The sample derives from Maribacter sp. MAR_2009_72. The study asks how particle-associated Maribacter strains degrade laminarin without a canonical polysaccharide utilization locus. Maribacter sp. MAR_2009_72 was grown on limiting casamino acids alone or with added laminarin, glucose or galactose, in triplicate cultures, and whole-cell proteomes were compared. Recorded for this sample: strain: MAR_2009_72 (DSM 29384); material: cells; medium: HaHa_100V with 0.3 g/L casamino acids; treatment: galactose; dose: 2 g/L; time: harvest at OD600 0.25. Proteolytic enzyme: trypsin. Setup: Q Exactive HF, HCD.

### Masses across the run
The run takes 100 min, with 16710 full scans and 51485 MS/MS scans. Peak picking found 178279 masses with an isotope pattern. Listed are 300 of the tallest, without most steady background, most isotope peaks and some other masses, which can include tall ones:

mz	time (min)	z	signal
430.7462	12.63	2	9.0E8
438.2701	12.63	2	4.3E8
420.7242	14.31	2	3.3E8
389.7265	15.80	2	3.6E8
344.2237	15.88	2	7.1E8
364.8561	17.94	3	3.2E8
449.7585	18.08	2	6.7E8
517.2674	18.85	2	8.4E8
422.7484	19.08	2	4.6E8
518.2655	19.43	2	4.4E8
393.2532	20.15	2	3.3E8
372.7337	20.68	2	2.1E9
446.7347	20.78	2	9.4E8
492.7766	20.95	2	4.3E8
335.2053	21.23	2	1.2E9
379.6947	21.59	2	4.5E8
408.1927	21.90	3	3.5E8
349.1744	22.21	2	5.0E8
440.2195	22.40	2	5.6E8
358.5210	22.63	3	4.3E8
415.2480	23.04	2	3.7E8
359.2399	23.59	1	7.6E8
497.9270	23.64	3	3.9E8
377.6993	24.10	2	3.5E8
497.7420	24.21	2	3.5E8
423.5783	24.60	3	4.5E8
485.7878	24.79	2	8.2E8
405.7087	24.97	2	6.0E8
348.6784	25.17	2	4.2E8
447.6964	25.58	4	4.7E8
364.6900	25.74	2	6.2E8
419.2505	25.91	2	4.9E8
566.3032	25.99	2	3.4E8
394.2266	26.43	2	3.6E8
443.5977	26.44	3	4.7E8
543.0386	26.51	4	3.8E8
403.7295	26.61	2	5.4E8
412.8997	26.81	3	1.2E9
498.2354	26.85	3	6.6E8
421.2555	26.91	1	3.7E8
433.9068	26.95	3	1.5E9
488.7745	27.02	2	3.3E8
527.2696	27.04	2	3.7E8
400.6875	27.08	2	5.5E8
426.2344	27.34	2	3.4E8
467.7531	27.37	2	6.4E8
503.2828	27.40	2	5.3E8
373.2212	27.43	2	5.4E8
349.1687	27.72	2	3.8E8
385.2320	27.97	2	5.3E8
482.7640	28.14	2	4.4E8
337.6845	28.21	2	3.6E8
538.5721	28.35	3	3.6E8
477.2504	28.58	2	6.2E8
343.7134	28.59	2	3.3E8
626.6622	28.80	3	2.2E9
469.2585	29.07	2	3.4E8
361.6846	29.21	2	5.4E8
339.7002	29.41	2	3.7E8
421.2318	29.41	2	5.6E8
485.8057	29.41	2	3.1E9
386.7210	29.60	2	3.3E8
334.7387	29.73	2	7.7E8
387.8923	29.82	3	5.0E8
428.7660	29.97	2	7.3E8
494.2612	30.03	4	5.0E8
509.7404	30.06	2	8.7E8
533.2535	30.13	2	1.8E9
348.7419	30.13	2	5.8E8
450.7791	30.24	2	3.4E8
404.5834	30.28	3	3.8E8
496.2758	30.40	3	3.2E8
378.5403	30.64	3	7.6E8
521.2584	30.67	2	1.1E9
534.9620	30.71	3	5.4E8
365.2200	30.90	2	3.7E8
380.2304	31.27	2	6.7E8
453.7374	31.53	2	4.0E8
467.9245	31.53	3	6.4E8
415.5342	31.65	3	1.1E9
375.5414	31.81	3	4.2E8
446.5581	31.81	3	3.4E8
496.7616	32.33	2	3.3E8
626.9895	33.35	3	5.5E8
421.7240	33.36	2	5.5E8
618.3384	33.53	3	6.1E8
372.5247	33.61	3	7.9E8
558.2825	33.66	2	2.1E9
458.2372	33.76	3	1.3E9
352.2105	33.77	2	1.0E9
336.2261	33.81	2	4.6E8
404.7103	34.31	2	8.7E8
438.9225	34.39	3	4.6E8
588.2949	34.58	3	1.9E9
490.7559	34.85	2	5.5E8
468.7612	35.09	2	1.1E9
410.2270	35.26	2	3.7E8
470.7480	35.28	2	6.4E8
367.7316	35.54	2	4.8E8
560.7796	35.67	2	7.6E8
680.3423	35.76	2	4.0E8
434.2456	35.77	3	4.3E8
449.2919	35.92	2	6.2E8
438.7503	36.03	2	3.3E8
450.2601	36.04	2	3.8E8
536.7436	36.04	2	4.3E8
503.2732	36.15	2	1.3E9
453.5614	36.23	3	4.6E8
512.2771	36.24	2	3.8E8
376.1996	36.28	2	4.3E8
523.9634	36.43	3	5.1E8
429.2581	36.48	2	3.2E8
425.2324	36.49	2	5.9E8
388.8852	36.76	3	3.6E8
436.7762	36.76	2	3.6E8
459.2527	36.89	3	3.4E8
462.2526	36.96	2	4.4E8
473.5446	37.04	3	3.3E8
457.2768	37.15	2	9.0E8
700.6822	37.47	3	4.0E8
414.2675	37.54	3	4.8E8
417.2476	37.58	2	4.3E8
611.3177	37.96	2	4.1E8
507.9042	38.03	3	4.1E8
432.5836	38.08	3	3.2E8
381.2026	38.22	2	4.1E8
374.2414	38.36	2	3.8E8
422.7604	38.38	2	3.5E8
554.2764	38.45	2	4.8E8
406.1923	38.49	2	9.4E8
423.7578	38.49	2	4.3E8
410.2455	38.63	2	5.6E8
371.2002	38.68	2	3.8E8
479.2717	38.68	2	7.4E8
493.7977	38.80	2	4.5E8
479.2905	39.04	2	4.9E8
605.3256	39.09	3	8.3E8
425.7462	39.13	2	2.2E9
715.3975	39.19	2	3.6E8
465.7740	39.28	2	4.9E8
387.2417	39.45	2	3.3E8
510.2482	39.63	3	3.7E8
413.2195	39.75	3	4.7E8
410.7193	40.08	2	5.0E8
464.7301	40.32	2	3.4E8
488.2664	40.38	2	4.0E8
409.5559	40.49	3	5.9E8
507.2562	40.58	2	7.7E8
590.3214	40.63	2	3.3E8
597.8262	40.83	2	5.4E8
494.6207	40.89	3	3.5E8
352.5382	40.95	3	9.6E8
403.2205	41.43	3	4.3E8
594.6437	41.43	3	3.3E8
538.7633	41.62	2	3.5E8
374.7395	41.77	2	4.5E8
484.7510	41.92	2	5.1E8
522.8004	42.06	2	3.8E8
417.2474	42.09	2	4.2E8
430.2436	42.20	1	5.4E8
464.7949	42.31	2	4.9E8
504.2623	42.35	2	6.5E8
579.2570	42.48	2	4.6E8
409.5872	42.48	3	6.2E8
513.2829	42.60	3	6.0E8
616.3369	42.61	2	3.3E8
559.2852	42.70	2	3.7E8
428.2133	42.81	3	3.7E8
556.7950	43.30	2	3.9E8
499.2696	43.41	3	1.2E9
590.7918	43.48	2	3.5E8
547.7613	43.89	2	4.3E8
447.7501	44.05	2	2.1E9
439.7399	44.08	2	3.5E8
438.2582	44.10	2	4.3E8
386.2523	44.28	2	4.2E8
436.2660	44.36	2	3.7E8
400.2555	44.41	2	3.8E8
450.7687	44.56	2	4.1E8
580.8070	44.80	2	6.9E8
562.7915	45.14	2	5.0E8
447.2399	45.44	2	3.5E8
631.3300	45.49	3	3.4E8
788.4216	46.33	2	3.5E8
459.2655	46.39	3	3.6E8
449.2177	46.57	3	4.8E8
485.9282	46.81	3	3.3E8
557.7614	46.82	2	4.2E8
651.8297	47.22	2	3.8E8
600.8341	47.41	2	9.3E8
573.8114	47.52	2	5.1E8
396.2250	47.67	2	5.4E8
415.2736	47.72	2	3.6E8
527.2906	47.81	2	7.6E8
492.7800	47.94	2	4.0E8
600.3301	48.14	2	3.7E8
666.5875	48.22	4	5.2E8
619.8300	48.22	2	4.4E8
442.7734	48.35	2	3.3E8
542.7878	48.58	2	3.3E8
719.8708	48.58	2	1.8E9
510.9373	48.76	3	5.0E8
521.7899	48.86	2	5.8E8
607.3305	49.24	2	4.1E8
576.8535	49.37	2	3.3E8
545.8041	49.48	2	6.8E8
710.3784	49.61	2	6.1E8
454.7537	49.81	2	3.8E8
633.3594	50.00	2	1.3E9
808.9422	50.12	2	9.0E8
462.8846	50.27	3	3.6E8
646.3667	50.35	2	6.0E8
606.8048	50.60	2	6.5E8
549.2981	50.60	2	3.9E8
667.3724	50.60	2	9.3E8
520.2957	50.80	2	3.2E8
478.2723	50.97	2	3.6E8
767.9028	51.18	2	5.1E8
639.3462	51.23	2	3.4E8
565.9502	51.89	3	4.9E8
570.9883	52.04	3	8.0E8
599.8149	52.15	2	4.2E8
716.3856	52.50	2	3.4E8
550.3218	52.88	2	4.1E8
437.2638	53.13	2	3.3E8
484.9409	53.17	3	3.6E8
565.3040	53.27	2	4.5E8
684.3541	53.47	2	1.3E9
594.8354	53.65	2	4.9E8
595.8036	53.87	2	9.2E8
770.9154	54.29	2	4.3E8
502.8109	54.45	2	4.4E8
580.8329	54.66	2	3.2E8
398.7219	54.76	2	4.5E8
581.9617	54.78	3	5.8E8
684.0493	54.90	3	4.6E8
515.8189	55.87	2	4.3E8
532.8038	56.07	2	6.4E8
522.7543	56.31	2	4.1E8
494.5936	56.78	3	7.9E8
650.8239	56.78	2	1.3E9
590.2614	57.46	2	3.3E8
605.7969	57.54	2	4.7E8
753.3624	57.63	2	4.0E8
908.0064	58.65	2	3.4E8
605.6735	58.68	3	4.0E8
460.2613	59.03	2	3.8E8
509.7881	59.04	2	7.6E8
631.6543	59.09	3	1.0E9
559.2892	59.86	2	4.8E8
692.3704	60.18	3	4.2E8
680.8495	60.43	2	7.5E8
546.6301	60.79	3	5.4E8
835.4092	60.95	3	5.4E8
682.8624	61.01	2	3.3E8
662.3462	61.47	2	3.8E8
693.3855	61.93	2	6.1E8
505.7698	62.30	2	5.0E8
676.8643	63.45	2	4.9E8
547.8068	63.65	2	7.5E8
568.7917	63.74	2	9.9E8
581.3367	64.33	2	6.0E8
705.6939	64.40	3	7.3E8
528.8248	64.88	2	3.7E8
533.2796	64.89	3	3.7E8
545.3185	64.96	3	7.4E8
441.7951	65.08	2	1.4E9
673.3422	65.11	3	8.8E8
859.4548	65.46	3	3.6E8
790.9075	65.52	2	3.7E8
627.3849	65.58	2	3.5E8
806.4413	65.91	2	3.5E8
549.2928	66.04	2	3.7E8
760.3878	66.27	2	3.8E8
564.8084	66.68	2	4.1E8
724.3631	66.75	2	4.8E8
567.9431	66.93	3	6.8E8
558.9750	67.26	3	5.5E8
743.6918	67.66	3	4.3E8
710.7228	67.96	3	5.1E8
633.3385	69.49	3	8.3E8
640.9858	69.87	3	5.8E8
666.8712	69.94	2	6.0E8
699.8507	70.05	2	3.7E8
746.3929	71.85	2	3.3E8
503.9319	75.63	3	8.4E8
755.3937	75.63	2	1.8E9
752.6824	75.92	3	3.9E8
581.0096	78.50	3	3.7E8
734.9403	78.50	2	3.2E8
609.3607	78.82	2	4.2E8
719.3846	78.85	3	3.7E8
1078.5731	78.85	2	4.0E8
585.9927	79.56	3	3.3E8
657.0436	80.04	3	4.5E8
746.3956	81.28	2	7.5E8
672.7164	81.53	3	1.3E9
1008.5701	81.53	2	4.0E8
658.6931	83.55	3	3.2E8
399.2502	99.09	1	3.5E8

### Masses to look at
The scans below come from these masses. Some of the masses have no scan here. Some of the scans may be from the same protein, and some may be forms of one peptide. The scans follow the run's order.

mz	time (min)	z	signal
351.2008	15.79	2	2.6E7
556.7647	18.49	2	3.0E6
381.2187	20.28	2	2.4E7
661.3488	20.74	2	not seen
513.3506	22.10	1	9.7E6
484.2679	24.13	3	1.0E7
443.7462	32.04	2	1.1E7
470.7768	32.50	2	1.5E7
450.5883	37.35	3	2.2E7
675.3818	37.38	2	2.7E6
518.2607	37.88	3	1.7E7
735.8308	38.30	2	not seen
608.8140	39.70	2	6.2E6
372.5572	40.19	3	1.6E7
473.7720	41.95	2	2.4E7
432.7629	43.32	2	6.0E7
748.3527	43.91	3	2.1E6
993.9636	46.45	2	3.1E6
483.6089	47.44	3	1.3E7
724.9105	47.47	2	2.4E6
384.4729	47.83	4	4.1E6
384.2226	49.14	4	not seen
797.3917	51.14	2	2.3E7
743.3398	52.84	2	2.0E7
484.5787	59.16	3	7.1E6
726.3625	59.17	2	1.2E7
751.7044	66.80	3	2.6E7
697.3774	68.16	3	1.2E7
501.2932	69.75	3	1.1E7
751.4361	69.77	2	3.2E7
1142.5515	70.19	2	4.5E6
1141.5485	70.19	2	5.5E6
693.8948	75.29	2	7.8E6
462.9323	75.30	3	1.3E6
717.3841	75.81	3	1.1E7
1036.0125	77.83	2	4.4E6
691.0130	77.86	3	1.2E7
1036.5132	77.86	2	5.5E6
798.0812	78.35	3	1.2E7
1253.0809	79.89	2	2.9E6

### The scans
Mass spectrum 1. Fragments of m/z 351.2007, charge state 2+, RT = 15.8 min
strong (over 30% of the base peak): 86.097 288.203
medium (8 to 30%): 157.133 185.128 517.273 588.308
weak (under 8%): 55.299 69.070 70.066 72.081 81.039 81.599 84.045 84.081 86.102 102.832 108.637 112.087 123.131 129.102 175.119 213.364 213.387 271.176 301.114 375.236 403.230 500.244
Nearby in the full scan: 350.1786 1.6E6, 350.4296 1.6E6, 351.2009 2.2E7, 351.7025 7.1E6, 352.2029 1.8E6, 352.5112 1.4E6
Assigned peaks: -
Match: unidentified

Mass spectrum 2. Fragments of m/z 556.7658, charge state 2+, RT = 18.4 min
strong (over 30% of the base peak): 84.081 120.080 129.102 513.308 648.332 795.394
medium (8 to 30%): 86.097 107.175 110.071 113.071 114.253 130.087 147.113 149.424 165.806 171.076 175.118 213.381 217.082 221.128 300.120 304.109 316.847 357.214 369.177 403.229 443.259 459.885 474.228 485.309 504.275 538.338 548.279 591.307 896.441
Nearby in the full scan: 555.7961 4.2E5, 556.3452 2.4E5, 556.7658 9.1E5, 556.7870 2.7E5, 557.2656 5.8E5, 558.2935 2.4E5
Assigned peaks:
- 147.11: y1 +K
- 403.23: y4 +AGQ
- 504.28: y5 +T
- 591.31: y6 +S
- 648.33: y7 +G
- 795.39: y8 +F
- 896.44: y9 +T
- 217.08: b2 +ES
- 129.10: y1-H2O
- 130.09: y1-NH3
- 300.12: b3-H2O
- 84.08: imm(K-NH3)
- 120.08: imm(F)
Match: ESTFGSTAGQK
Posterior probability: 99%

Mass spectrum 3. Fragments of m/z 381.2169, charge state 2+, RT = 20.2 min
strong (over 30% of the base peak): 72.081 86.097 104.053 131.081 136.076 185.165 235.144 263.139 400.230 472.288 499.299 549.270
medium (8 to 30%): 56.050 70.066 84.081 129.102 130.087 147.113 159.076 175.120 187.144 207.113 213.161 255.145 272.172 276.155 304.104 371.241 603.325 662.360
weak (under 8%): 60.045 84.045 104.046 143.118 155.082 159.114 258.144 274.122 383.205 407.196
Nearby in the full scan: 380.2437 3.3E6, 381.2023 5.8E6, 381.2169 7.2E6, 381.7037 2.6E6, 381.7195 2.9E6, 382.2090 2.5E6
Assigned peaks:
- 147.11: y1 +K
- 276.16: y2 +E
- 407.20: y3 +M
- 549.27: y5 +AA
- 662.36: y6 +I
- 213.16: b2 +VI
- 129.10: y1-H2O
- 130.09: y1-NH3
- 258.14: y2-H2O
- 185.17: a2
- 274.12: internal-AAM
- 72.08: imm(V)
- 84.05: imm(E-H2O)
- 84.08: imm(K-NH3)
- 86.10: imm(L/I)
- 104.05: imm(M)
Match: VIAAMEK
Posterior probability: 85%
Protein: WD40-like Beta Propeller Repeat (SAMN05192545_0522, A0ABY0U2M6, Maribacter dokdonensis)

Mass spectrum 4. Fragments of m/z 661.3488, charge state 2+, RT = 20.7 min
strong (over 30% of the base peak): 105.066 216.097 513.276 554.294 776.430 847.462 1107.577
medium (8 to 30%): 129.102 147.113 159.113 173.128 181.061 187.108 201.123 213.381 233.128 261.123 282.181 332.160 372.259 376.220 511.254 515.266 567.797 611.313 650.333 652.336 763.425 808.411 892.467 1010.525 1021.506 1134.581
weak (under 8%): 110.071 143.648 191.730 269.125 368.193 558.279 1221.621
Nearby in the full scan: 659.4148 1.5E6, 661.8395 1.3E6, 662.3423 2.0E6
Assigned peaks:
- 147.11: y1 +K
- 376.22: y3 +TQ
- 513.28: y4 +H
- 650.33: y5 +H
- 763.43: y6 +I
- 892.47: y7 +E
- 1021.51: y8 +E
- 511.25: y8(2+)
- 1134.58: y9 +I
- 567.80: y9(2+)
- 1221.62: y10 +S
- 611.31: y10(2+)
- 187.11: b2 +VS
- 558.28: b5 +IEE
- 808.41: b7 +IH
- 129.10: y1-H2O
- 282.18: b3-H2O
- 159.11: a2
- 652.34: precursor-NH3(2+)
- 110.07: imm(H)
Match: VSIEEIHHTQK as its M+1 isotope
Posterior probability: 99%

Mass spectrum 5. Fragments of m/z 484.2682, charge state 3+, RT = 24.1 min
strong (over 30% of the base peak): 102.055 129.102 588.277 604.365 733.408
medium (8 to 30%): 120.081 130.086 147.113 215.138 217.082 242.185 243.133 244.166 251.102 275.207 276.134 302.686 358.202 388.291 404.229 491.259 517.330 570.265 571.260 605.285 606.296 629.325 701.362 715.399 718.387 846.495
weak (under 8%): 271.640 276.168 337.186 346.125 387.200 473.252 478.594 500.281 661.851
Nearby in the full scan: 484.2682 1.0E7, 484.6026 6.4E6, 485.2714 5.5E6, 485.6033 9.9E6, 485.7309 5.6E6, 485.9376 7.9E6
Assigned peaks:
- 147.11: y1 +K
- 275.21: y2 +K
- 388.29: y3 +I
- 517.33: y4 +E
- 604.37: y5 +S
- 302.69: y5(2+)
- 733.41: y6 +E
- 846.50: y7 +L
- 661.85: y11(2+)
- 276.17: b2 +KF
- 404.23: b3 +Q
- 491.26: b4 +S
- 718.39: b6 +NL
- 129.10: y1-H2O
- 130.09: y1-NH3
- 715.40: y6-H2O
- 358.20: y6-H2O(2+)
- 387.20: b3-NH3
- 473.25: b4-H2O
- 588.28: b5-NH3
- 701.36: b6-NH3
- 478.59: precursor-NH3(3+)
- 215.14: internal-LE-CO
- 217.08: internal-ES
- 242.19: internal-IK
- 243.13: internal-LE
- 276.13: internal-FQ
- 346.13: internal-ESE
- 102.06: imm(E)
- 120.08: imm(F)
Match: KFQSNLESEIKK
Posterior probability: 99%

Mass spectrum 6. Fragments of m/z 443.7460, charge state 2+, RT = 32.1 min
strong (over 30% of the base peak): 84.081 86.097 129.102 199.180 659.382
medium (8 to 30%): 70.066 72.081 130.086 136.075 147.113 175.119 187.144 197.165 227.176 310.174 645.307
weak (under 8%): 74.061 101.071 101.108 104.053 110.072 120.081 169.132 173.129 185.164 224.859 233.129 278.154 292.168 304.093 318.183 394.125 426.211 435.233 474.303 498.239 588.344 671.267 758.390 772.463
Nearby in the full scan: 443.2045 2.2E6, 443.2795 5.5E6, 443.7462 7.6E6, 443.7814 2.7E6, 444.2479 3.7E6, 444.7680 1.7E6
Assigned peaks:
- 147.11: y1 +K
- 310.17: y2 +Y
- 498.24: y4 +GM
- 645.31: y5 +F
- 758.39: y6 +L
- 129.10: y1-H2O
- 130.09: y1-NH3
- 292.17: y2-H2O
- 101.11: a1
- 435.23: precursor-NH3(2+)
- 318.18: internal-LFG
- 84.08: imm(K-NH3)
- 86.10: imm(L/I)
- 104.05: imm(M)
- 120.08: imm(F)
- 136.08: imm(Y)
Match: KLFGMYK
Posterior probability: 45%
Other possibilities: KIFGMYK, probability 45%
The I/L forms fit the peaks equally well.
Protein: histidine kinase (SAMN05192540_0229, A0A1H4JBA4, Maribacter dokdonensis)

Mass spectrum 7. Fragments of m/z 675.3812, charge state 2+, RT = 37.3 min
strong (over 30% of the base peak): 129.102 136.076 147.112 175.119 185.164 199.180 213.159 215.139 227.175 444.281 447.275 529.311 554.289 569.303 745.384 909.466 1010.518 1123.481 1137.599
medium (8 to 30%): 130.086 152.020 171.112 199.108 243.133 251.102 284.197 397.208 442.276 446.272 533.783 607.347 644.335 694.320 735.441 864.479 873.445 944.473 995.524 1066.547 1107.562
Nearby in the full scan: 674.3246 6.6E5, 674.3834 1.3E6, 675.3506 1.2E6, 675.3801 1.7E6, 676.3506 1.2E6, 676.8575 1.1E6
Against scan 3, this peptide measures about 588.33 Da heavier. Shared peaks include that scan's b2 and y1. Moved by the same mass: that scan's y2 to 864.48 (y7 here), y3 to 995.52 (y8 here), y5 to 1137.60 (y10 here).
Assigned peaks:
- 147.11: y1 +K
- 444.28: y4 +PSL
- 607.35: y5 +Y
- 735.44: y6 +K
- 864.48: y7 +E
- 995.52: y8 +M
- 533.78: y9(2+) +A
- 1137.60: y10 +A
- 569.30: y10(2+)
- 213.16: b2 +VI
- 284.20: b3 +A
- 129.10: y1-H2O
- 130.09: y1-NH3
- 185.16: a2
- 136.08: imm(Y)
Match: VIAAMEKYPSLK
Posterior probability: 99%
Protein: WD40-like Beta Propeller Repeat (SAMN05192545_0522, A0ABY0U2M6, Maribacter dokdonensis)

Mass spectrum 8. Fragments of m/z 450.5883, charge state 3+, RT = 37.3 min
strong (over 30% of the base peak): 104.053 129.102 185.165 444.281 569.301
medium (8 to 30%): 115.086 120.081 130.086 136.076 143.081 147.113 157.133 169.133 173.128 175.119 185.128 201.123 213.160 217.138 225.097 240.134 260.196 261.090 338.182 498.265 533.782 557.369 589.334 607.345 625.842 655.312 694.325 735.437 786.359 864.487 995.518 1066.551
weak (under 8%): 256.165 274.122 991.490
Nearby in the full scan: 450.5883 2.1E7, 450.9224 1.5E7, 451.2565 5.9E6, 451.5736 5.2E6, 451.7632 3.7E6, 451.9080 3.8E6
The same neutral mass as scan 7, in a different charge state and at about the same time. Recurring here: scan 7's y1, y4, y5, y6, y7, y8, y9(2+) and y10(2+).
Assigned peaks:
- 147.11: y1 +K
- 260.20: y2 +L
- 444.28: y4 +PS
- 607.35: y5 +Y
- 735.44: y6 +K
- 864.49: y7 +E
- 995.52: y8 +M
- 498.27: y8(2+)
- 1066.55: y9 +A
- 533.78: y9(2+)
- 569.30: y10(2+) +A
- 625.84: y11(2+) +I
- 213.16: b2 +VI
- 129.10: y1-H2O
- 130.09: y1-NH3
- 589.33: y5-H2O
- 185.17: a2
- 115.09: internal-AA-CO
- 143.08: internal-AA
- 157.13: internal-IA-CO
- 173.13: internal-SL-CO
- 185.13: internal-IA
- 201.12: internal-SL
- 256.17: internal-IAA
- 261.09: internal-ME
- 274.12: internal-AAM
- 104.05: imm(M)
- 136.08: imm(Y)
Match: VIAAMEKYPSLK
Posterior probability: 99%
Protein: WD40-like Beta Propeller Repeat (SAMN05192545_0522, A0ABY0U2M6, Maribacter dokdonensis)

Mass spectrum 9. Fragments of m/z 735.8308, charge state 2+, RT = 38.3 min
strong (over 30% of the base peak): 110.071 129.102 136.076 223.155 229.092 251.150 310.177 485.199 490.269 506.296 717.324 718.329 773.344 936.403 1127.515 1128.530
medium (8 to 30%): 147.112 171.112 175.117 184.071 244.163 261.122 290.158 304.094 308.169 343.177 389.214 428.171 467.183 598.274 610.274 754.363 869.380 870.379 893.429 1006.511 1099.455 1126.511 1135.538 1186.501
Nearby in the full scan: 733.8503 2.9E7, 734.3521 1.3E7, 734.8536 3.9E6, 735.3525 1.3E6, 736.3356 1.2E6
Assigned peaks:
- 147.11: y1 +K
- 310.18: y2 +Y
- 610.27: y5 +NAD
- 773.34: y6 +Y
- 936.40: y7 +Y
- 1099.46: y8 +Y
- 1186.50: y9 +S
- 171.11: b2 +LG
- 129.10: y1-H2O
- 136.08: imm(Y)
Match: LGNSYYYNADYK
Posterior probability: 99%
Protein: WD40-like Beta Propeller Repeat (SAMN05192545_0522, A0ABY0U2M6, Maribacter dokdonensis)

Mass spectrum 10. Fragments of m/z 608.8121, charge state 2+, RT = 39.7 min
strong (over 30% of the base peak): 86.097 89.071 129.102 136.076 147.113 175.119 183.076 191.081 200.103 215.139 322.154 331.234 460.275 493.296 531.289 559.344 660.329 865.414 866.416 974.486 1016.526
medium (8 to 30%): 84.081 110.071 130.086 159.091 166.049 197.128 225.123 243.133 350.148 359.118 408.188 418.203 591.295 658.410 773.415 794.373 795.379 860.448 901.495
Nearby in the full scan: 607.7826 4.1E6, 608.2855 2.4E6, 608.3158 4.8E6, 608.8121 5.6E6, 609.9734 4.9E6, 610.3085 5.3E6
Assigned peaks:
- 175.12: y1 +R
- 418.20: y3 +NE
- 531.29: y4 +I
- 660.33: y5 +E
- 773.42: y6 +L
- 860.45: y7 +S
- 974.49: y8 +N
- 243.13: b2 +EL
- 322.15: y5-NH3(2+)
- 225.12: b2-H2O
- 215.14: a2
- 86.10: imm(L/I)
Match: ELNSLEINER
Posterior probability: 99%

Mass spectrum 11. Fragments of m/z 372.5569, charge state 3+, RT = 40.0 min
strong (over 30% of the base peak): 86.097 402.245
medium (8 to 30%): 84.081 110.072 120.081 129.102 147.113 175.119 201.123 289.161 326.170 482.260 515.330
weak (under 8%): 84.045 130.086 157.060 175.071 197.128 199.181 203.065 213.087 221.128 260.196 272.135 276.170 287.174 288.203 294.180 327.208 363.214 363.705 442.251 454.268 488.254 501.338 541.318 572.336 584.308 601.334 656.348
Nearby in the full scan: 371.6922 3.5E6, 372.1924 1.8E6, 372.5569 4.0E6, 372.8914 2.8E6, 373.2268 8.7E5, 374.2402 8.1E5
Assigned peaks:
- 175.12: y1 +R
- 289.16: y2 +N
- 402.25: y3 +I
- 515.33: y4 +I
- 276.17: b2 +FK
- 488.25: b4 +PD
- 601.33: b5 +I
- 272.14: y2-NH3
- 584.31: b5-NH3
- 213.09: internal-PD
- 326.17: internal-PDI
- 454.27: internal-KPDI
- 84.08: imm(K-NH3)
- 86.10: imm(L/I)
- 120.08: imm(F)
Match: FKPDIIINR
Posterior probability: 99%

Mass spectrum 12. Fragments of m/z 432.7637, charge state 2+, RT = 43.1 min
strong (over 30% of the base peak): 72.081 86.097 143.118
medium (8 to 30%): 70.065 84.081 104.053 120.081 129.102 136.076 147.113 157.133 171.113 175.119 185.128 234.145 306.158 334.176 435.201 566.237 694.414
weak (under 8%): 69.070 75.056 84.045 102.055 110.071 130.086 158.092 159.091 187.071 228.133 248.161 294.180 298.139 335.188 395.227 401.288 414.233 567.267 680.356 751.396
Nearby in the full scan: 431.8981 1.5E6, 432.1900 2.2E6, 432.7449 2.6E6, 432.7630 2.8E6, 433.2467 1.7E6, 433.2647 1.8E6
Assigned peaks:
- 147.11: y1 +K
- 248.16: y2 +T
- 694.41: y6
- 171.11: b2 +GI
- 228.13: b3 +G
- 129.10: y1-H2O
- 130.09: y1-NH3
- 143.12: a2
- 334.18: internal-GLY
- 84.08: imm(K-NH3)
- 86.10: imm(L/I)
- 136.08: imm(Y)
Match: GIGLYITK
Posterior probability: 45%
Other possibilities: GIGLYLTK, probability 5%
The I/L forms fit the peaks equally well.
Protein: histidine kinase (SAMN05192540_0229, A0A1H4JBA4, Maribacter dokdonensis), if the peptide is right

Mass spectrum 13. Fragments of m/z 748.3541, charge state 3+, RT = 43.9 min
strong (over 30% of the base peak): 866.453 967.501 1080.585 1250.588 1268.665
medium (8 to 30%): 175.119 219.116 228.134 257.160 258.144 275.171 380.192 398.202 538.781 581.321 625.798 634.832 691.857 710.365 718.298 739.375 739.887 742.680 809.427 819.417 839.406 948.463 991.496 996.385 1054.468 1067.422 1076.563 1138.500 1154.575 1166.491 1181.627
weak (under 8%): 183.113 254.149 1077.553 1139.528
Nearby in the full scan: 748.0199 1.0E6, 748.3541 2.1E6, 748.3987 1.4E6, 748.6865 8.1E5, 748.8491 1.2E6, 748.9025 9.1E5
Assigned peaks:
- 275.17: y2 +QK
- 819.42: y7
- 948.46: y8 +E
- 1076.56: y9 +K
- 538.78: y9(2+)
- 718.30: b5
- 996.39: b7 +YD
- 1067.42: b8 +A
- 1166.49: b9 +V
- 257.16: y2-H2O
- 258.14: y2-NH3
- 1138.50: a9
Match: RDWMEYDAVKENETSIQK as its M+1 isotope
Posterior probability: 90%

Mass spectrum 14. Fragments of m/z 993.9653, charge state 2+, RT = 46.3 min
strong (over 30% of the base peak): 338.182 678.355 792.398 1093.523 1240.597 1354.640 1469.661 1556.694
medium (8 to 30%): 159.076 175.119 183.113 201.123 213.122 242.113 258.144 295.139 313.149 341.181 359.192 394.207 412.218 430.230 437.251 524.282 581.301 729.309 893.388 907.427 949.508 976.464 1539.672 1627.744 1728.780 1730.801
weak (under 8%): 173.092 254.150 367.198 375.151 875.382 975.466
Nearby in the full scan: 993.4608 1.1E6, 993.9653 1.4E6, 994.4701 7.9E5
Assigned peaks:
- 175.12: y1 +R
- 338.18: y2 +Y
- 437.25: y3 +V
- 524.28: y4 +S
- 581.30: y5 +G
- 678.36: y6 +P
- 792.40: y7 +N
- 907.43: y8 +D
- 1093.52: y10 +VS
- 1240.60: y11 +F
- 1354.64: y12 +N
- 1469.66: y13 +D
- 1556.69: y14 +S
- 1627.74: y15 +A
- 1728.78: y16 +T
- 159.08: b2 +SA
- 258.14: b3 +V
- 359.19: b4 +T
- 430.23: b5 +A
- 1539.67: y14-NH3
- 341.18: b4-H2O
- 412.22: b5-H2O
- 729.31: b8-NH3
- 875.38: b9-H2O
- 173.09: internal-TA
- 183.11: internal-VT-H2O
- 201.12: internal-VT
- 242.11: internal-PGS
- 375.15: internal-TASD
Match: SAVTASDNFVSDNPGSVYR as its M+1 isotope
Posterior probability: 99%

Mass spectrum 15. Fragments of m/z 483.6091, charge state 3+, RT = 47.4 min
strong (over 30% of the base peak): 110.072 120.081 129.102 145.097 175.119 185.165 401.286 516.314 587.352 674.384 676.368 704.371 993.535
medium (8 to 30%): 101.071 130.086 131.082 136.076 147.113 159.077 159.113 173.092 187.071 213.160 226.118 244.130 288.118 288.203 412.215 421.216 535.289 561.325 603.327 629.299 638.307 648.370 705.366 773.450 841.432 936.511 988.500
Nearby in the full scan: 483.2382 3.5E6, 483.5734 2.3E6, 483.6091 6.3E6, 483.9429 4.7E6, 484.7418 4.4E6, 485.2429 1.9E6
Assigned peaks:
- 175.12: y1 +R
- 288.20: y2 +L
- 401.29: y3 +L
- 516.31: y4 +D
- 587.35: y5 +A
- 674.38: y6 +S
- 773.45: y7 +V
- 936.51: y8 +Y
- 993.54: y9 +G
- 561.33: y10(2+) +K
- 213.16: b2 +VL
- 676.37: b6
- 185.17: a2
- 648.37: a6
- 131.08: internal-SA-CO
- 159.08: internal-SA
- 187.07: internal-AD
- 244.13: internal-DK
- 136.08: imm(Y)
Match: VLDKGYVSADLLR
Posterior probability: 99%
Protein: a variant or close relative of WD40-like Beta Propeller Repeat (SAMN05192545_0522, A0ABY0U2M6, Maribacter dokdonensis)
Apparently also in the isolation window: TAGETFHTWLER (3+, m/z 483.24): b2 173.09, y4 603.33, y5 704.37, y6 841.43, y7 988.50

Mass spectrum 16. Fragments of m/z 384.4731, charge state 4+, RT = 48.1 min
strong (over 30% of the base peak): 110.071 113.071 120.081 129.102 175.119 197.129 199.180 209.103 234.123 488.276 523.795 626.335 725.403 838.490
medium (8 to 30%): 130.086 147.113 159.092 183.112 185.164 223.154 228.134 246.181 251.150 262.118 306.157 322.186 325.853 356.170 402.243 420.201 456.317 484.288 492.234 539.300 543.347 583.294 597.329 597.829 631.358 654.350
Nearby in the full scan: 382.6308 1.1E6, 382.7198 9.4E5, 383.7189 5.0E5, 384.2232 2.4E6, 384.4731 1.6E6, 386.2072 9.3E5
Assigned peaks:
- 175.12: y1 +R
- 402.24: y3 +NL
- 539.30: y4 +H
- 626.34: y5 +S
- 725.40: y6 +V
- 838.49: y7 +I
- 488.28: y8(2+) +H
- 325.85: y8(3+)
- 523.80: y9(2+) +A
- 597.33: y10(2+) +F
- 654.35: y11(2+) +N
- 199.18: a2
- 209.10: internal-AH
- 223.15: internal-HI-CO
- 228.13: internal-LN
- 234.12: internal-NF-CO
- 251.15: internal-HI
- 262.12: internal-NF
- 322.19: internal-AHI
- 356.17: internal-FAH
- 110.07: imm(H)
- 120.08: imm(F)
- 597.83: y10(2+) isotope
Match: LLNFAHIVSHNLR as its M+1 isotope
Posterior probability: 95%
Protein: histidine kinase (SAMN05192540_0229, A0A1H4JBA4, Maribacter dokdonensis)

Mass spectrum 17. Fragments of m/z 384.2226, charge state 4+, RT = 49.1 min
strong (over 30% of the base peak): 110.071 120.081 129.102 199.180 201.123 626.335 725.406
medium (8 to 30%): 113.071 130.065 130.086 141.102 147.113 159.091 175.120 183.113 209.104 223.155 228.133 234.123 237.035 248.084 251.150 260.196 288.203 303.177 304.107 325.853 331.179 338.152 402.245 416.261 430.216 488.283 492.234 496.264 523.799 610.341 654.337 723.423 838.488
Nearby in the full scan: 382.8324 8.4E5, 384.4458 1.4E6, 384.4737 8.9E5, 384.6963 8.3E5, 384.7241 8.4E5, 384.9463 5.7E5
Assigned peaks:
- 175.12: y1 +R
- 288.20: y2 +L
- 402.25: y3 +N
- 626.34: y5 +SH
- 725.41: y6 +V
- 838.49: y7 +I
- 325.85: y8(3+) +H
- 523.80: y9(2+) +A
- 488.28: b4
- 199.18: a2
- 209.10: internal-AH
- 223.16: internal-HI-CO
- 228.13: internal-LN
- 251.15: internal-HI
- 110.07: imm(H)
- 120.08: imm(F)
Match: LLNFAHIVSHNLR
Posterior probability: 90%
Other possibilities: LINFAHIVSHNLR, probability 5%
The I/L forms fit the peaks equally well.
Protein: histidine kinase (SAMN05192540_0229, A0A1H4JBA4, Maribacter dokdonensis)

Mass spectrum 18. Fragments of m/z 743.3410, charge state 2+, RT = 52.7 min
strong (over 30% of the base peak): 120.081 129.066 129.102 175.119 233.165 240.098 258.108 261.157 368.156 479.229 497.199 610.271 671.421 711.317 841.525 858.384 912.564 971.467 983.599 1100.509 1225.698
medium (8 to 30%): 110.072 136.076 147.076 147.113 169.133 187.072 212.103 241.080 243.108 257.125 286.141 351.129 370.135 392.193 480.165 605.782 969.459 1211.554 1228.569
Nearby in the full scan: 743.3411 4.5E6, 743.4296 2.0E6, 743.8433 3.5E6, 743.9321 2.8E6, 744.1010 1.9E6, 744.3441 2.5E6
Assigned peaks:
- 147.11: y1 +K
- 261.16: y2 +N
- 392.19: y3 +M
- 479.23: y4 +S
- 610.27: y5 +M
- 711.32: y6 +T
- 858.38: y7 +F
- 971.47: y8 +L
- 1100.51: y9 +E
- 1228.57: y10 +Q
- 258.11: b2 +EQ
- 129.10: y1-H2O
- 1211.55: y10-NH3
- 605.78: y10-H2O(2+)
- 240.10: b2-H2O
- 241.08: b2-NH3
- 368.16: b3-H2O
- 497.20: b4-H2O
- 257.13: internal-QQ
- 120.08: imm(F)
Match: EQQELFTMSMNK
Posterior probability: 99%

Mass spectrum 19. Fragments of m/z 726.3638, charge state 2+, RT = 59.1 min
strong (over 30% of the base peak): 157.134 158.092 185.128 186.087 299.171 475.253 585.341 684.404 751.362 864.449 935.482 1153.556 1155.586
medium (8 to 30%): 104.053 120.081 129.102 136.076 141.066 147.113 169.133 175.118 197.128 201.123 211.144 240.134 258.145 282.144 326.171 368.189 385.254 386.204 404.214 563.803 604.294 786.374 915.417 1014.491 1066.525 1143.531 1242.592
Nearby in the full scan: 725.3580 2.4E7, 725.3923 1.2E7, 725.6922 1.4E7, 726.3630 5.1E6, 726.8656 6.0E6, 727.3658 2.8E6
Assigned peaks:
- 147.11: y1 +K
- 404.21: y3 +QE
- 475.25: y4 +A
- 604.29: y5 +E
- 751.36: y6 +F
- 864.45: y7 +L
- 935.48: y8 +A
- 1066.53: y9 +M
- 1153.56: y10 +S
- 186.09: b2 +NA
- 299.17: b3 +I
- 386.20: b4 +S
- 129.10: y1-H2O
- 258.15: y2-H2O
- 282.14: b3-NH3
- 368.19: b4-H2O
- 158.09: a2
- 157.13: internal-AI-CO
- 185.13: internal-AI
- 201.12: internal-IS
- 104.05: imm(M)
- 120.08: imm(F)
Match: NAISMALFEAQEK
Posterior probability: 90%
Other possibilities: NAISMAIFEAQEK, probability 5%
The I/L forms fit the peaks equally well.
Protein: a variant or close relative of histidine kinase (SAMN05192540_0229, A0A1H4JBA4, Maribacter dokdonensis)

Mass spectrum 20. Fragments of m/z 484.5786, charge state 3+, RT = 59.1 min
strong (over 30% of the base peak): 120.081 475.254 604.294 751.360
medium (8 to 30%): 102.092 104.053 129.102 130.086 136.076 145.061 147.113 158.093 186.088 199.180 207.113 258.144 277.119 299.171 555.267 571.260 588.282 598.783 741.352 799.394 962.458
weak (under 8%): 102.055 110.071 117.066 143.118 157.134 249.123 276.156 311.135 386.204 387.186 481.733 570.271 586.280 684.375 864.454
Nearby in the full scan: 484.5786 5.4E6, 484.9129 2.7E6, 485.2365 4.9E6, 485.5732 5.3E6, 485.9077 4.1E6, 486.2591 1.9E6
The same neutral mass as scan 19, at another charge and at about the same time. Recurring here: that scan's b2, b3, b4, y1, y4, y5, y6 and y7.
Assigned peaks:
- 147.11: y1 +K
- 276.16: y2 +E
- 475.25: y4 +AQ
- 604.29: y5 +E
- 751.36: y6 +F
- 864.45: y7 +L
- 186.09: b2 +NA
- 299.17: b3 +I
- 386.20: b4 +S
- 588.28: b6 +MA
- 129.10: y1-H2O
- 130.09: y1-NH3
- 258.14: y2-H2O
- 387.19: y3-NH3
- 586.28: y5-H2O
- 570.27: b6-H2O
- 571.26: b6-NH3
- 158.09: a2
- 249.12: internal-FE-CO
- 277.12: internal-FE
- 102.06: imm(E)
- 104.05: imm(M)
- 120.08: imm(F)
Match: NAISMALFEAQEK
Posterior probability: 90%
Other possibilities: NAISMAIFEAQEK, probability 5%
The I/L forms fit the peaks equally well.
Protein: a variant or close relative of histidine kinase (SAMN05192540_0229, A0A1H4JBA4, Maribacter dokdonensis)

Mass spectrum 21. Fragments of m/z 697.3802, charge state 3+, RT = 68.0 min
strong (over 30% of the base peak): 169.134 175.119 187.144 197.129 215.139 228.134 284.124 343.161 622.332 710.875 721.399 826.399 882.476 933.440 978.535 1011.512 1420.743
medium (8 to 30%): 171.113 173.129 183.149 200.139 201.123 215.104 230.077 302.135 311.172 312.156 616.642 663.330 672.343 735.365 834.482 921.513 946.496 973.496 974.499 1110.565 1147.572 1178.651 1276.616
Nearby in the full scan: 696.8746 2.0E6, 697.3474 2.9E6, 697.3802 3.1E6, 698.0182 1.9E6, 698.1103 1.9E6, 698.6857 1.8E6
Assigned peaks:
- 175.12: y1 +R
- 735.37: y6
- 1011.51: y8 +YI
- 1420.74: y12
- 710.88: y12(2+)
- 215.14: b2 +TL
- 197.13: b2-H2O
- 187.14: a2
- 311.17: internal-PVN
- 343.16: internal-IDN
Match: TLIDNLPVNVYIKDTESR
Posterior probability: 90%
Protein: histidine kinase (SAMN05192540_0229, A0A1H4JBA4, Maribacter dokdonensis)

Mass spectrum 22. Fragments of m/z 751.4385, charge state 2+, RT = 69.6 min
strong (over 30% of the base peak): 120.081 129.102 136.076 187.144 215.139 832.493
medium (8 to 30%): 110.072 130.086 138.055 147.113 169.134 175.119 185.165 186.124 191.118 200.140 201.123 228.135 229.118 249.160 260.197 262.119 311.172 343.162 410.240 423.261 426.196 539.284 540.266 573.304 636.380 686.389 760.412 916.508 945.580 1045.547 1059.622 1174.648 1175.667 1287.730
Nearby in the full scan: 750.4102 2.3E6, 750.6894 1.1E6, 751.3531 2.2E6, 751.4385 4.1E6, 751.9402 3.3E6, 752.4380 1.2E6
Compared with scan 21, the neutral mass is about 588.26 Da lighter. Recurring here: scan 21's b2. Shifted by that mass: scan 21's y6 to 147.11 (y1 here), y8 to 423.26 (y3 here), y12 to 832.49 (y7 here).
Assigned peaks:
- 147.11: y1 +K
- 260.20: y2 +I
- 423.26: y3 +Y
- 832.49: y7
- 945.58: y8 +L
- 1059.62: y9 +N
- 1174.65: y10 +D
- 1287.73: y11 +I
- 215.14: b2 +TL
- 129.10: y1-H2O
- 130.09: y1-NH3
- 539.28: b5-H2O
- 540.27: b5-NH3
- 187.14: a2
- 200.14: internal-NL-CO
- 201.12: internal-ID-CO
- 228.14: internal-NL
- 229.12: internal-ID
- 311.17: internal-PVN
- 343.16: internal-IDN
- 410.24: internal-PVNV
- 573.30: internal-PVNVY
- 686.39: internal-PVNVYI
- 136.08: imm(Y)
Match: TLIDNLPVNVYIK
Posterior probability: 99%
Protein: histidine kinase (SAMN05192540_0229, A0A1H4JBA4, Maribacter dokdonensis)

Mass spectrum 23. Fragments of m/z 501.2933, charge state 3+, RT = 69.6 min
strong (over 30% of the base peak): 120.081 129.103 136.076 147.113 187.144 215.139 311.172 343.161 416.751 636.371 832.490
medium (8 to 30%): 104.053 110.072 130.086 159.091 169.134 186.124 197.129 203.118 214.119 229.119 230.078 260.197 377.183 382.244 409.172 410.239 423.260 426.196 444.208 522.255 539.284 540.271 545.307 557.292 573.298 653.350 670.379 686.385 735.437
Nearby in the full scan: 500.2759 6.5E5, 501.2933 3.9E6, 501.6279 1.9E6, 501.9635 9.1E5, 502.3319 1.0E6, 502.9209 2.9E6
The same neutral mass as scan 22, in a different charge state and at about the same time. Shared peaks include that scan's b2, y1, y2, y3 and y7.
Assigned peaks:
- 147.11: y1 +K
- 260.20: y2 +I
- 423.26: y3 +Y
- 636.37: y5 +NV
- 735.44: y6 +V
- 832.49: y7 +P
- 416.75: y7(2+)
- 215.14: b2 +TL
- 557.29: b5 +IDN
- 670.38: b6 +L
- 129.10: y1-H2O
- 130.09: y1-NH3
- 197.13: b2-H2O
- 539.28: b5-H2O
- 540.27: b5-NH3
- 653.35: b6-NH3
- 187.14: a2
- 186.12: internal-VN-CO
- 214.12: internal-VN
- 229.12: internal-ID
- 230.08: internal-DN
- 311.17: internal-PVN
- 343.16: internal-IDN
- 377.18: internal-NVY
- 410.24: internal-PVNV
- 686.39: internal-PVNVYI
- 136.08: imm(Y)
Match: TLIDNLPVNVYIK
Posterior probability: 99%
Protein: histidine kinase (SAMN05192540_0229, A0A1H4JBA4, Maribacter dokdonensis)

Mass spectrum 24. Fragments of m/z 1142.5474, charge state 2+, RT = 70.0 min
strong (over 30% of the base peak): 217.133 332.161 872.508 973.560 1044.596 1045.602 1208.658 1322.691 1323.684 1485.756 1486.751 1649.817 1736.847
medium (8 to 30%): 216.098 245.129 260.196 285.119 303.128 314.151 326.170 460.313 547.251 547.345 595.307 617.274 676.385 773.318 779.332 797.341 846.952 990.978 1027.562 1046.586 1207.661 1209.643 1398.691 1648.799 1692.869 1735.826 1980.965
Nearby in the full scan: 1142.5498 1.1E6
Assigned peaks:
- 260.20: y2 +LK
- 460.31: y4 +SI
- 547.35: y5 +S
- 676.39: y6 +E
- 872.51: y8 +PV
- 973.56: y9 +T
- 1044.60: y10 +A
- 1207.66: y11 +Y
- 1322.69: y12 +D
- 1485.76: y13 +Y
- 1648.80: y14 +Y
- 1735.83: y15 +S
- 216.10: b3 +SGA
- 303.13: b4 +S
- 547.25: b6 +PF
- 797.34: b8 +SY
- 1027.56: y10-NH3
- 285.12: b4-H2O
- 779.33: b8-H2O
- 217.13: internal-PF-CO
- 245.13: internal-PF
- 314.15: internal-SPF-H2O
- 326.17: internal-PVE
- 332.16: internal-SPF
- 773.32: internal-PFSYYD
- 1045.60: y10 isotope
- 1208.66: y11 isotope
- 1323.68: y12 isotope
- 1486.75: y13 isotope
Match: SGASPFSYYDYATPVESSILK as its M+2 isotope
Posterior probability: 99%

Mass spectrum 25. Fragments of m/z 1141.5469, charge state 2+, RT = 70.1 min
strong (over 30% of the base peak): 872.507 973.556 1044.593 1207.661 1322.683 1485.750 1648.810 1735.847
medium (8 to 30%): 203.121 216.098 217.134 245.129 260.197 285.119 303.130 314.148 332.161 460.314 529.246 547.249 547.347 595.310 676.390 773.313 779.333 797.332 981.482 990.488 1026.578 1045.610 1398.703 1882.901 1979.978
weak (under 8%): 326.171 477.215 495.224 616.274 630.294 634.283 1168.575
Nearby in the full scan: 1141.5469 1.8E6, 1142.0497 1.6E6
Assigned peaks:
- 260.20: y2 +LK
- 460.31: y4 +SI
- 547.35: y5 +S
- 676.39: y6 +E
- 872.51: y8 +PV
- 973.56: y9 +T
- 1044.59: y10 +A
- 1207.66: y11 +Y
- 1322.68: y12 +D
- 1485.75: y13 +Y
- 1648.81: y14 +Y
- 1735.85: y15 +S
- 1882.90: y16 +F
- 1979.98: y17 +P
- 990.49: y17(2+)
- 216.10: b3 +SGA
- 303.13: b4 +S
- 547.25: b6 +PF
- 634.28: b7 +S
- 1026.58: y10-H2O
- 981.48: y17-H2O(2+)
- 285.12: b4-H2O
- 529.25: b6-H2O
- 616.27: b7-H2O
- 779.33: b8-H2O
- 217.13: internal-PF-CO
- 245.13: internal-PF
- 314.15: internal-SPF-H2O
- 326.17: internal-PVE
- 332.16: internal-SPF
- 495.22: internal-PFSY
- 773.31: internal-PFSYYD
Match: SGASPFSYYDYATPVESSILK
Posterior probability: 99%

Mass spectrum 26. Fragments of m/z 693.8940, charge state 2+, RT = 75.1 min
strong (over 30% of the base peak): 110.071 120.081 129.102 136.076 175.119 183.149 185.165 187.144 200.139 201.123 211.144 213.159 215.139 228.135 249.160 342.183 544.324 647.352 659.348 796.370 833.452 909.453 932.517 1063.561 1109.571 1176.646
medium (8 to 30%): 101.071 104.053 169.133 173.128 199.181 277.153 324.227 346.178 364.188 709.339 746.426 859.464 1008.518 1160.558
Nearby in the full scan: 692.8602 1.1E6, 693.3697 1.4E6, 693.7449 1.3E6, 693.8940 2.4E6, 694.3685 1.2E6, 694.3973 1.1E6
Assigned peaks:
- 175.12: y1 +R
- 647.35: y5
- 746.43: y6 +V
- 833.45: y7 +S
- 932.52: y8 +V
- 1063.56: y9 +M
- 1176.65: y10 +L
- 211.14: b2 +LP
- 324.23: b3 +L
- 183.15: a2
- 342.18: internal-PLM
- 104.05: imm(M)
- 120.08: imm(F)
Match: LPLMVSVPFIDR
Posterior probability: 99%
Apparently also in the isolation window: IYSLLSFGWSGR (2+, m/z 693.37): b2 277.15, b3 364.19, y6 709.34, y7 796.37, y8 909.45, y10 1109.57

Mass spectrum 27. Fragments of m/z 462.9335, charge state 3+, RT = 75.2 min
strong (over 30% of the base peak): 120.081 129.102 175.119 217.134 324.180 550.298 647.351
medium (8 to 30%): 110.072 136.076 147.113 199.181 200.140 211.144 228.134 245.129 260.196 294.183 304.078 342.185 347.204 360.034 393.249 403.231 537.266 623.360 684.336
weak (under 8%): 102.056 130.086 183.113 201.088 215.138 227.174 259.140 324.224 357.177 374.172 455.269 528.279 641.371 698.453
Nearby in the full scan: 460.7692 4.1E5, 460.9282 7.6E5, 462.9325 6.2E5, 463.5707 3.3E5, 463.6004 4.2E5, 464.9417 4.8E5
Same neutral mass as scan 26, at another charge and at about the same time. Shared peaks include that scan's b2, y1 and y5.
Assigned peaks:
- 175.12: y1 +R
- 403.23: y3 +ID
- 550.30: y4 +F
- 647.35: y5 +P
- 324.18: y5(2+)
- 211.14: b2 +LP
- 455.27: b4 +LM
- 641.37: b6 +VS
- 623.36: b6-H2O
- 217.13: internal-PF-CO
- 245.13: internal-PF
- 342.19: internal-PLM
- 120.08: imm(F)
Match: LPLMVSVPFIDR
Posterior probability: 99%

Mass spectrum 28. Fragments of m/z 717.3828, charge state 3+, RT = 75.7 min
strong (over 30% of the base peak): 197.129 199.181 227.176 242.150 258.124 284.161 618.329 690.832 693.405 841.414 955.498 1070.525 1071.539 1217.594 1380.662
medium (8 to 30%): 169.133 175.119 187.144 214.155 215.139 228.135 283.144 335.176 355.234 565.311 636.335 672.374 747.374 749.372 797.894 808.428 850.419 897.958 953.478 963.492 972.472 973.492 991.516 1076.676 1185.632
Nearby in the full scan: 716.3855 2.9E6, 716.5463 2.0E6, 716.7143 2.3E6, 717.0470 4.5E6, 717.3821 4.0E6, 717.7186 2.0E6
Assigned peaks:
- 175.12: y1 +R
- 565.31: y4 +YNI
- 693.41: y5 +K
- 808.43: y6 +D
- 955.50: y7 +F
- 1070.53: y8 +D
- 1217.59: y9 +F
- 1380.66: y10 +Y
- 690.83: y10(2+)
- 747.37: y11(2+) +I
- 797.89: y12(2+) +T
- 841.41: y13(2+) +S
- 897.96: y14(2+) +L
- 227.18: b2 +LL
- 355.23: b3 +Q
- 953.48: y15-NH3(2+)
- 199.18: a2
- 187.14: internal-TI-CO
- 197.13: internal-TI-H2O
- 214.16: internal-LQ-CO
- 215.14: internal-TI
- 228.14: internal-NI
- 242.15: internal-LQ
Match: LLQLSTIYFDFDKYNIR as its M+1 isotope
Posterior probability: 99%
Protein: WD40-like Beta Propeller Repeat (SAMN05192545_0522, A0ABY0U2M6, Maribacter dokdonensis)

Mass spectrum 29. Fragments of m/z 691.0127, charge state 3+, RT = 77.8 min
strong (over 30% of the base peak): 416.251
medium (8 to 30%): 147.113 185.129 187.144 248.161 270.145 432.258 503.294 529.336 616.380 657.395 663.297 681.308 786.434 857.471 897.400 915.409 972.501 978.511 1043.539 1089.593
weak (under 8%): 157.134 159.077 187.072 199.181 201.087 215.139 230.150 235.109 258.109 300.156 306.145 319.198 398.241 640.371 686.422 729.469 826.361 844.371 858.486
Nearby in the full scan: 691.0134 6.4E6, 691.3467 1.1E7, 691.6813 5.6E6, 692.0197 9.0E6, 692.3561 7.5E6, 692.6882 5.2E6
Assigned peaks:
- 147.11: y1 +K
- 248.16: y2 +T
- 319.20: y3 +A
- 416.25: y4 +P
- 529.34: y5 +L
- 657.40: y6 +Q
- 786.43: y7 +E
- 857.47: y8 +A
- 972.50: y9 +D
- 1043.54: y10 +A
- 306.15: b3 +FGT
- 681.31: b6 +MML
- 844.37: b7 +Y
- 915.41: b8 +A
- 230.15: y2-H2O
- 398.24: y4-H2O
- 640.37: y6-NH3
- 663.30: b6-H2O
- 826.36: b7-H2O
- 897.40: b8-H2O
- 157.13: internal-AL-CO
- 159.08: internal-GT
- 185.13: internal-AL
- 187.07: internal-AD
- 201.09: internal-AE
- 235.11: internal-YA
- 258.11: internal-EQ
- 270.15: internal-PAT
- 300.16: internal-LAD
Match: FGTMMLYALADAEQLPATK
Posterior probability: 99%

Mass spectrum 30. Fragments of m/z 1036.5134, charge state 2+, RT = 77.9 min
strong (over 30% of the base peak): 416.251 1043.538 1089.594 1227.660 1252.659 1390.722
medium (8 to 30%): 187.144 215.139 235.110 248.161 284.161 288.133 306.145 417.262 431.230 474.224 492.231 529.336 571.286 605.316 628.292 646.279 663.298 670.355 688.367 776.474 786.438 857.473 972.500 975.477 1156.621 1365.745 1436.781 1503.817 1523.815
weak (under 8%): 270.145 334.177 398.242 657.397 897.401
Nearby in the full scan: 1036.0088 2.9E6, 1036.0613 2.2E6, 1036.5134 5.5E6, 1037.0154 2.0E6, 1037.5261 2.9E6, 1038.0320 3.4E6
Assigned peaks:
- 248.16: y2 +TK
- 416.25: y4 +PA
- 529.34: y5 +L
- 657.40: y6 +Q
- 786.44: y7 +E
- 857.47: y8 +A
- 972.50: y9 +D
- 1043.54: y10 +A
- 1156.62: y11 +L
- 1227.66: y12 +A
- 1390.72: y13 +Y
- 1503.82: y14 +L
- 306.15: b3 +FGT
- 398.24: y4-H2O
- 288.13: b3-H2O
- 663.30: b6-H2O
- 897.40: b8-H2O
- 235.11: internal-YA
- 270.15: internal-PAT
Match: FGTMMLYALADAEQLPATK as its M+1 isotope
Posterior probability: 99%

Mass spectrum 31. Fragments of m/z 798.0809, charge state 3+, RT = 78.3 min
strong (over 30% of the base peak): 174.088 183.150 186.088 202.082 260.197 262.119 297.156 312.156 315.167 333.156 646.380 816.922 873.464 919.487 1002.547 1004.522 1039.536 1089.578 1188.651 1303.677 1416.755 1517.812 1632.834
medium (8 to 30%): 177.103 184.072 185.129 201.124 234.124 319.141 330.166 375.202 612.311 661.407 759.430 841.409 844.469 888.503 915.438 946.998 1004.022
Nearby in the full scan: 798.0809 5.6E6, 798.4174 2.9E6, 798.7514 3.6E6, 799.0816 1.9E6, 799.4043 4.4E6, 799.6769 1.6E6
Assigned peaks:
- 260.20: y2 +LK
- 646.38: y5 +KEE
- 888.50: y7 +EI
- 1002.55: y8 +N
- 1188.65: y10 +VS
- 1416.76: y12 +LD
- 1517.81: y13 +T
- 1632.83: y14 +D
- 816.92: y14(2+)
- 873.46: y15(2+) +I
- 947.00: y16(2+) +F
- 1004.02: y17(2+) +N
- 1039.54: y18(2+) +A
- 202.08: b2 +NS
- 315.17: b3 +I
- 184.07: b2-H2O
- 297.16: b3-H2O
- 174.09: a2
- 185.13: internal-IA
- 186.09: internal-AN
- 201.12: internal-SI
- 234.12: internal-NF-CO
- 262.12: internal-NF
- 312.16: internal-IDT-H2O
- 330.17: internal-IDT
- 333.16: internal-ANF
- 375.20: internal-NFI
- 1004.52: y17(2+) isotope
Match: NSIANFIDTLDVSNEIKEELK
Posterior probability: 99%

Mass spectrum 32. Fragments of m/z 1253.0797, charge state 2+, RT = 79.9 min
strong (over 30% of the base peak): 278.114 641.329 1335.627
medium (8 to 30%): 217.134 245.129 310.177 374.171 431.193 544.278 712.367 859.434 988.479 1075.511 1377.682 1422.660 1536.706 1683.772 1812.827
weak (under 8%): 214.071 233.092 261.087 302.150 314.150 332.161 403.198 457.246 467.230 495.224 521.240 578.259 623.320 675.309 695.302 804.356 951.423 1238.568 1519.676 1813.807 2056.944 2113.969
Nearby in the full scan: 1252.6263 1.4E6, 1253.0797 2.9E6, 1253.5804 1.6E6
Assigned peaks:
- 310.18: y2 +YK
- 457.25: y3 +F
- 544.28: y4 +S
- 641.33: y5 +P
- 712.37: y6 +A
- 859.43: y7 +F
- 988.48: y8 +E
- 1075.51: y9 +S
- 1238.57: y10 +Y
- 1335.63: y11 +P
- 1422.66: y12 +S
- 1536.71: y13 +N
- 1683.77: y14 +F
- 1812.83: y15 +E
- 2056.94: y17 +PF
- 2113.97: y18 +G
- 278.11: b2 +YN
- 623.32: y5-H2O
- 1519.68: y13-NH3
- 261.09: b2-NH3
- 374.17: b3-NH3
- 431.19: b4-NH3
- 675.31: b6-NH3
- 804.36: b7-NH3
- 951.42: b8-NH3
- 217.13: internal-PF-CO
- 245.13: internal-PF
- 302.15: internal-GPF
- 314.15: internal-PSF-H2O
- 332.16: internal-PSF
- 403.20: internal-FAPS
- 495.22: internal-PSFY
- 521.24: internal-PFEF
- 695.30: internal-PYSEFA
Match: YNIGPFEFNSPYSEFAPSFYK as its M+1 isotope
Posterior probability: 85%
Other possibilities: YNLGPFEFNSPYSEFAPSFYK as its M+1 isotope, probability 15%
The I/L forms fit the peaks equally well.
Protein: WD40-like Beta Propeller Repeat (SAMN05192545_0522, A0ABY0U2M6, Maribacter dokdonensis)

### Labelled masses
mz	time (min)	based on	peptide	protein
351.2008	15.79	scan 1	unassigned	-
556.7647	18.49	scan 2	ESTFGSTAGQK	-
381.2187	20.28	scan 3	VIAAMEK	WD40-like Beta Propeller Repeat (A0ABY0U2M6)
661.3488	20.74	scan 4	VSIEEIHHTQK as its M+1 isotope	-
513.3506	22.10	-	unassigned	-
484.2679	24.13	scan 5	KFQSNLESEIKK	-
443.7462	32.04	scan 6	KLFGMYK (I or L uncertain)	histidine kinase (A0A1H4JBA4)
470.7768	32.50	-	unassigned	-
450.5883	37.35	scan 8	VIAAMEKYPSLK	WD40-like Beta Propeller Repeat (A0ABY0U2M6)
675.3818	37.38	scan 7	VIAAMEKYPSLK	WD40-like Beta Propeller Repeat (A0ABY0U2M6)
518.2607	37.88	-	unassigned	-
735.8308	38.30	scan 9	LGNSYYYNADYK	WD40-like Beta Propeller Repeat (A0ABY0U2M6)
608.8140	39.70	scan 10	ELNSLEINER	-
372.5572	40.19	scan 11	FKPDIIINR	-
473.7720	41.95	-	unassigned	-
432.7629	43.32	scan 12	GIGLYITK (only a guess)	histidine kinase (A0A1H4JBA4), if the peptide is right
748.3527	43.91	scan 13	RDWMEYDAVKENETSIQK as its M+1 isotope	-
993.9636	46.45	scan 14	SAVTASDNFVSDNPGSVYR as its M+1 isotope	-
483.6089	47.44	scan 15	VLDKGYVSADLLR	a variant or close relative of WD40-like Beta Propeller Repeat (A0ABY0U2M6)
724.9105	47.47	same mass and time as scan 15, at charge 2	VLDKGYVSADLLR	a variant or close relative of WD40-like Beta Propeller Repeat (A0ABY0U2M6)
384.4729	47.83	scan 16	LLNFAHIVSHNLR as its M+1 isotope	histidine kinase (A0A1H4JBA4)
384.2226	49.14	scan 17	LLNFAHIVSHNLR	histidine kinase (A0A1H4JBA4)
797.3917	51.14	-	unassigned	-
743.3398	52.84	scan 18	EQQELFTMSMNK	-
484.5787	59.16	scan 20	NAISMALFEAQEK	a variant or close relative of histidine kinase (A0A1H4JBA4)
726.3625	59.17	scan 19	NAISMALFEAQEK	a variant or close relative of histidine kinase (A0A1H4JBA4)
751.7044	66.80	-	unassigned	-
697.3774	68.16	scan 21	TLIDNLPVNVYIKDTESR	histidine kinase (A0A1H4JBA4)
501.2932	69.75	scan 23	TLIDNLPVNVYIK	histidine kinase (A0A1H4JBA4)
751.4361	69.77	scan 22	TLIDNLPVNVYIK	histidine kinase (A0A1H4JBA4)
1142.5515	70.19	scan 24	SGASPFSYYDYATPVESSILK as its M+2 isotope	-
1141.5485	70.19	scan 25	SGASPFSYYDYATPVESSILK	-
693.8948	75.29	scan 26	LPLMVSVPFIDR	-
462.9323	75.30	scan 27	LPLMVSVPFIDR	-
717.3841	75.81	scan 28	LLQLSTIYFDFDKYNIR as its M+1 isotope	WD40-like Beta Propeller Repeat (A0ABY0U2M6)
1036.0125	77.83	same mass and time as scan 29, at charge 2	FGTMMLYALADAEQLPATK	-
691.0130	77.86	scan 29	FGTMMLYALADAEQLPATK	-
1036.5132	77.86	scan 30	FGTMMLYALADAEQLPATK as its M+1 isotope	-
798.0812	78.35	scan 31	NSIANFIDTLDVSNEIKEELK	-
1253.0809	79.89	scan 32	YNIGPFEFNSPYSEFAPSFYK as its M+1 isotope	WD40-like Beta Propeller Repeat (A0ABY0U2M6)

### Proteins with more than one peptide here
- Scans 3, 7, 8, 9, 15, 28 and 32: 6 peptides of WD40-like Beta Propeller Repeat (SAMN05192545_0522, A0ABY0U2M6, Maribacter dokdonensis) or of its close relatives.
- Scans 6, 16, 17, 19, 20, 21, 22 and 23: 5 peptides of histidine kinase (SAMN05192540_0229, A0A1H4JBA4, Maribacter dokdonensis) or of its close relatives. Scan 12 may belong here too.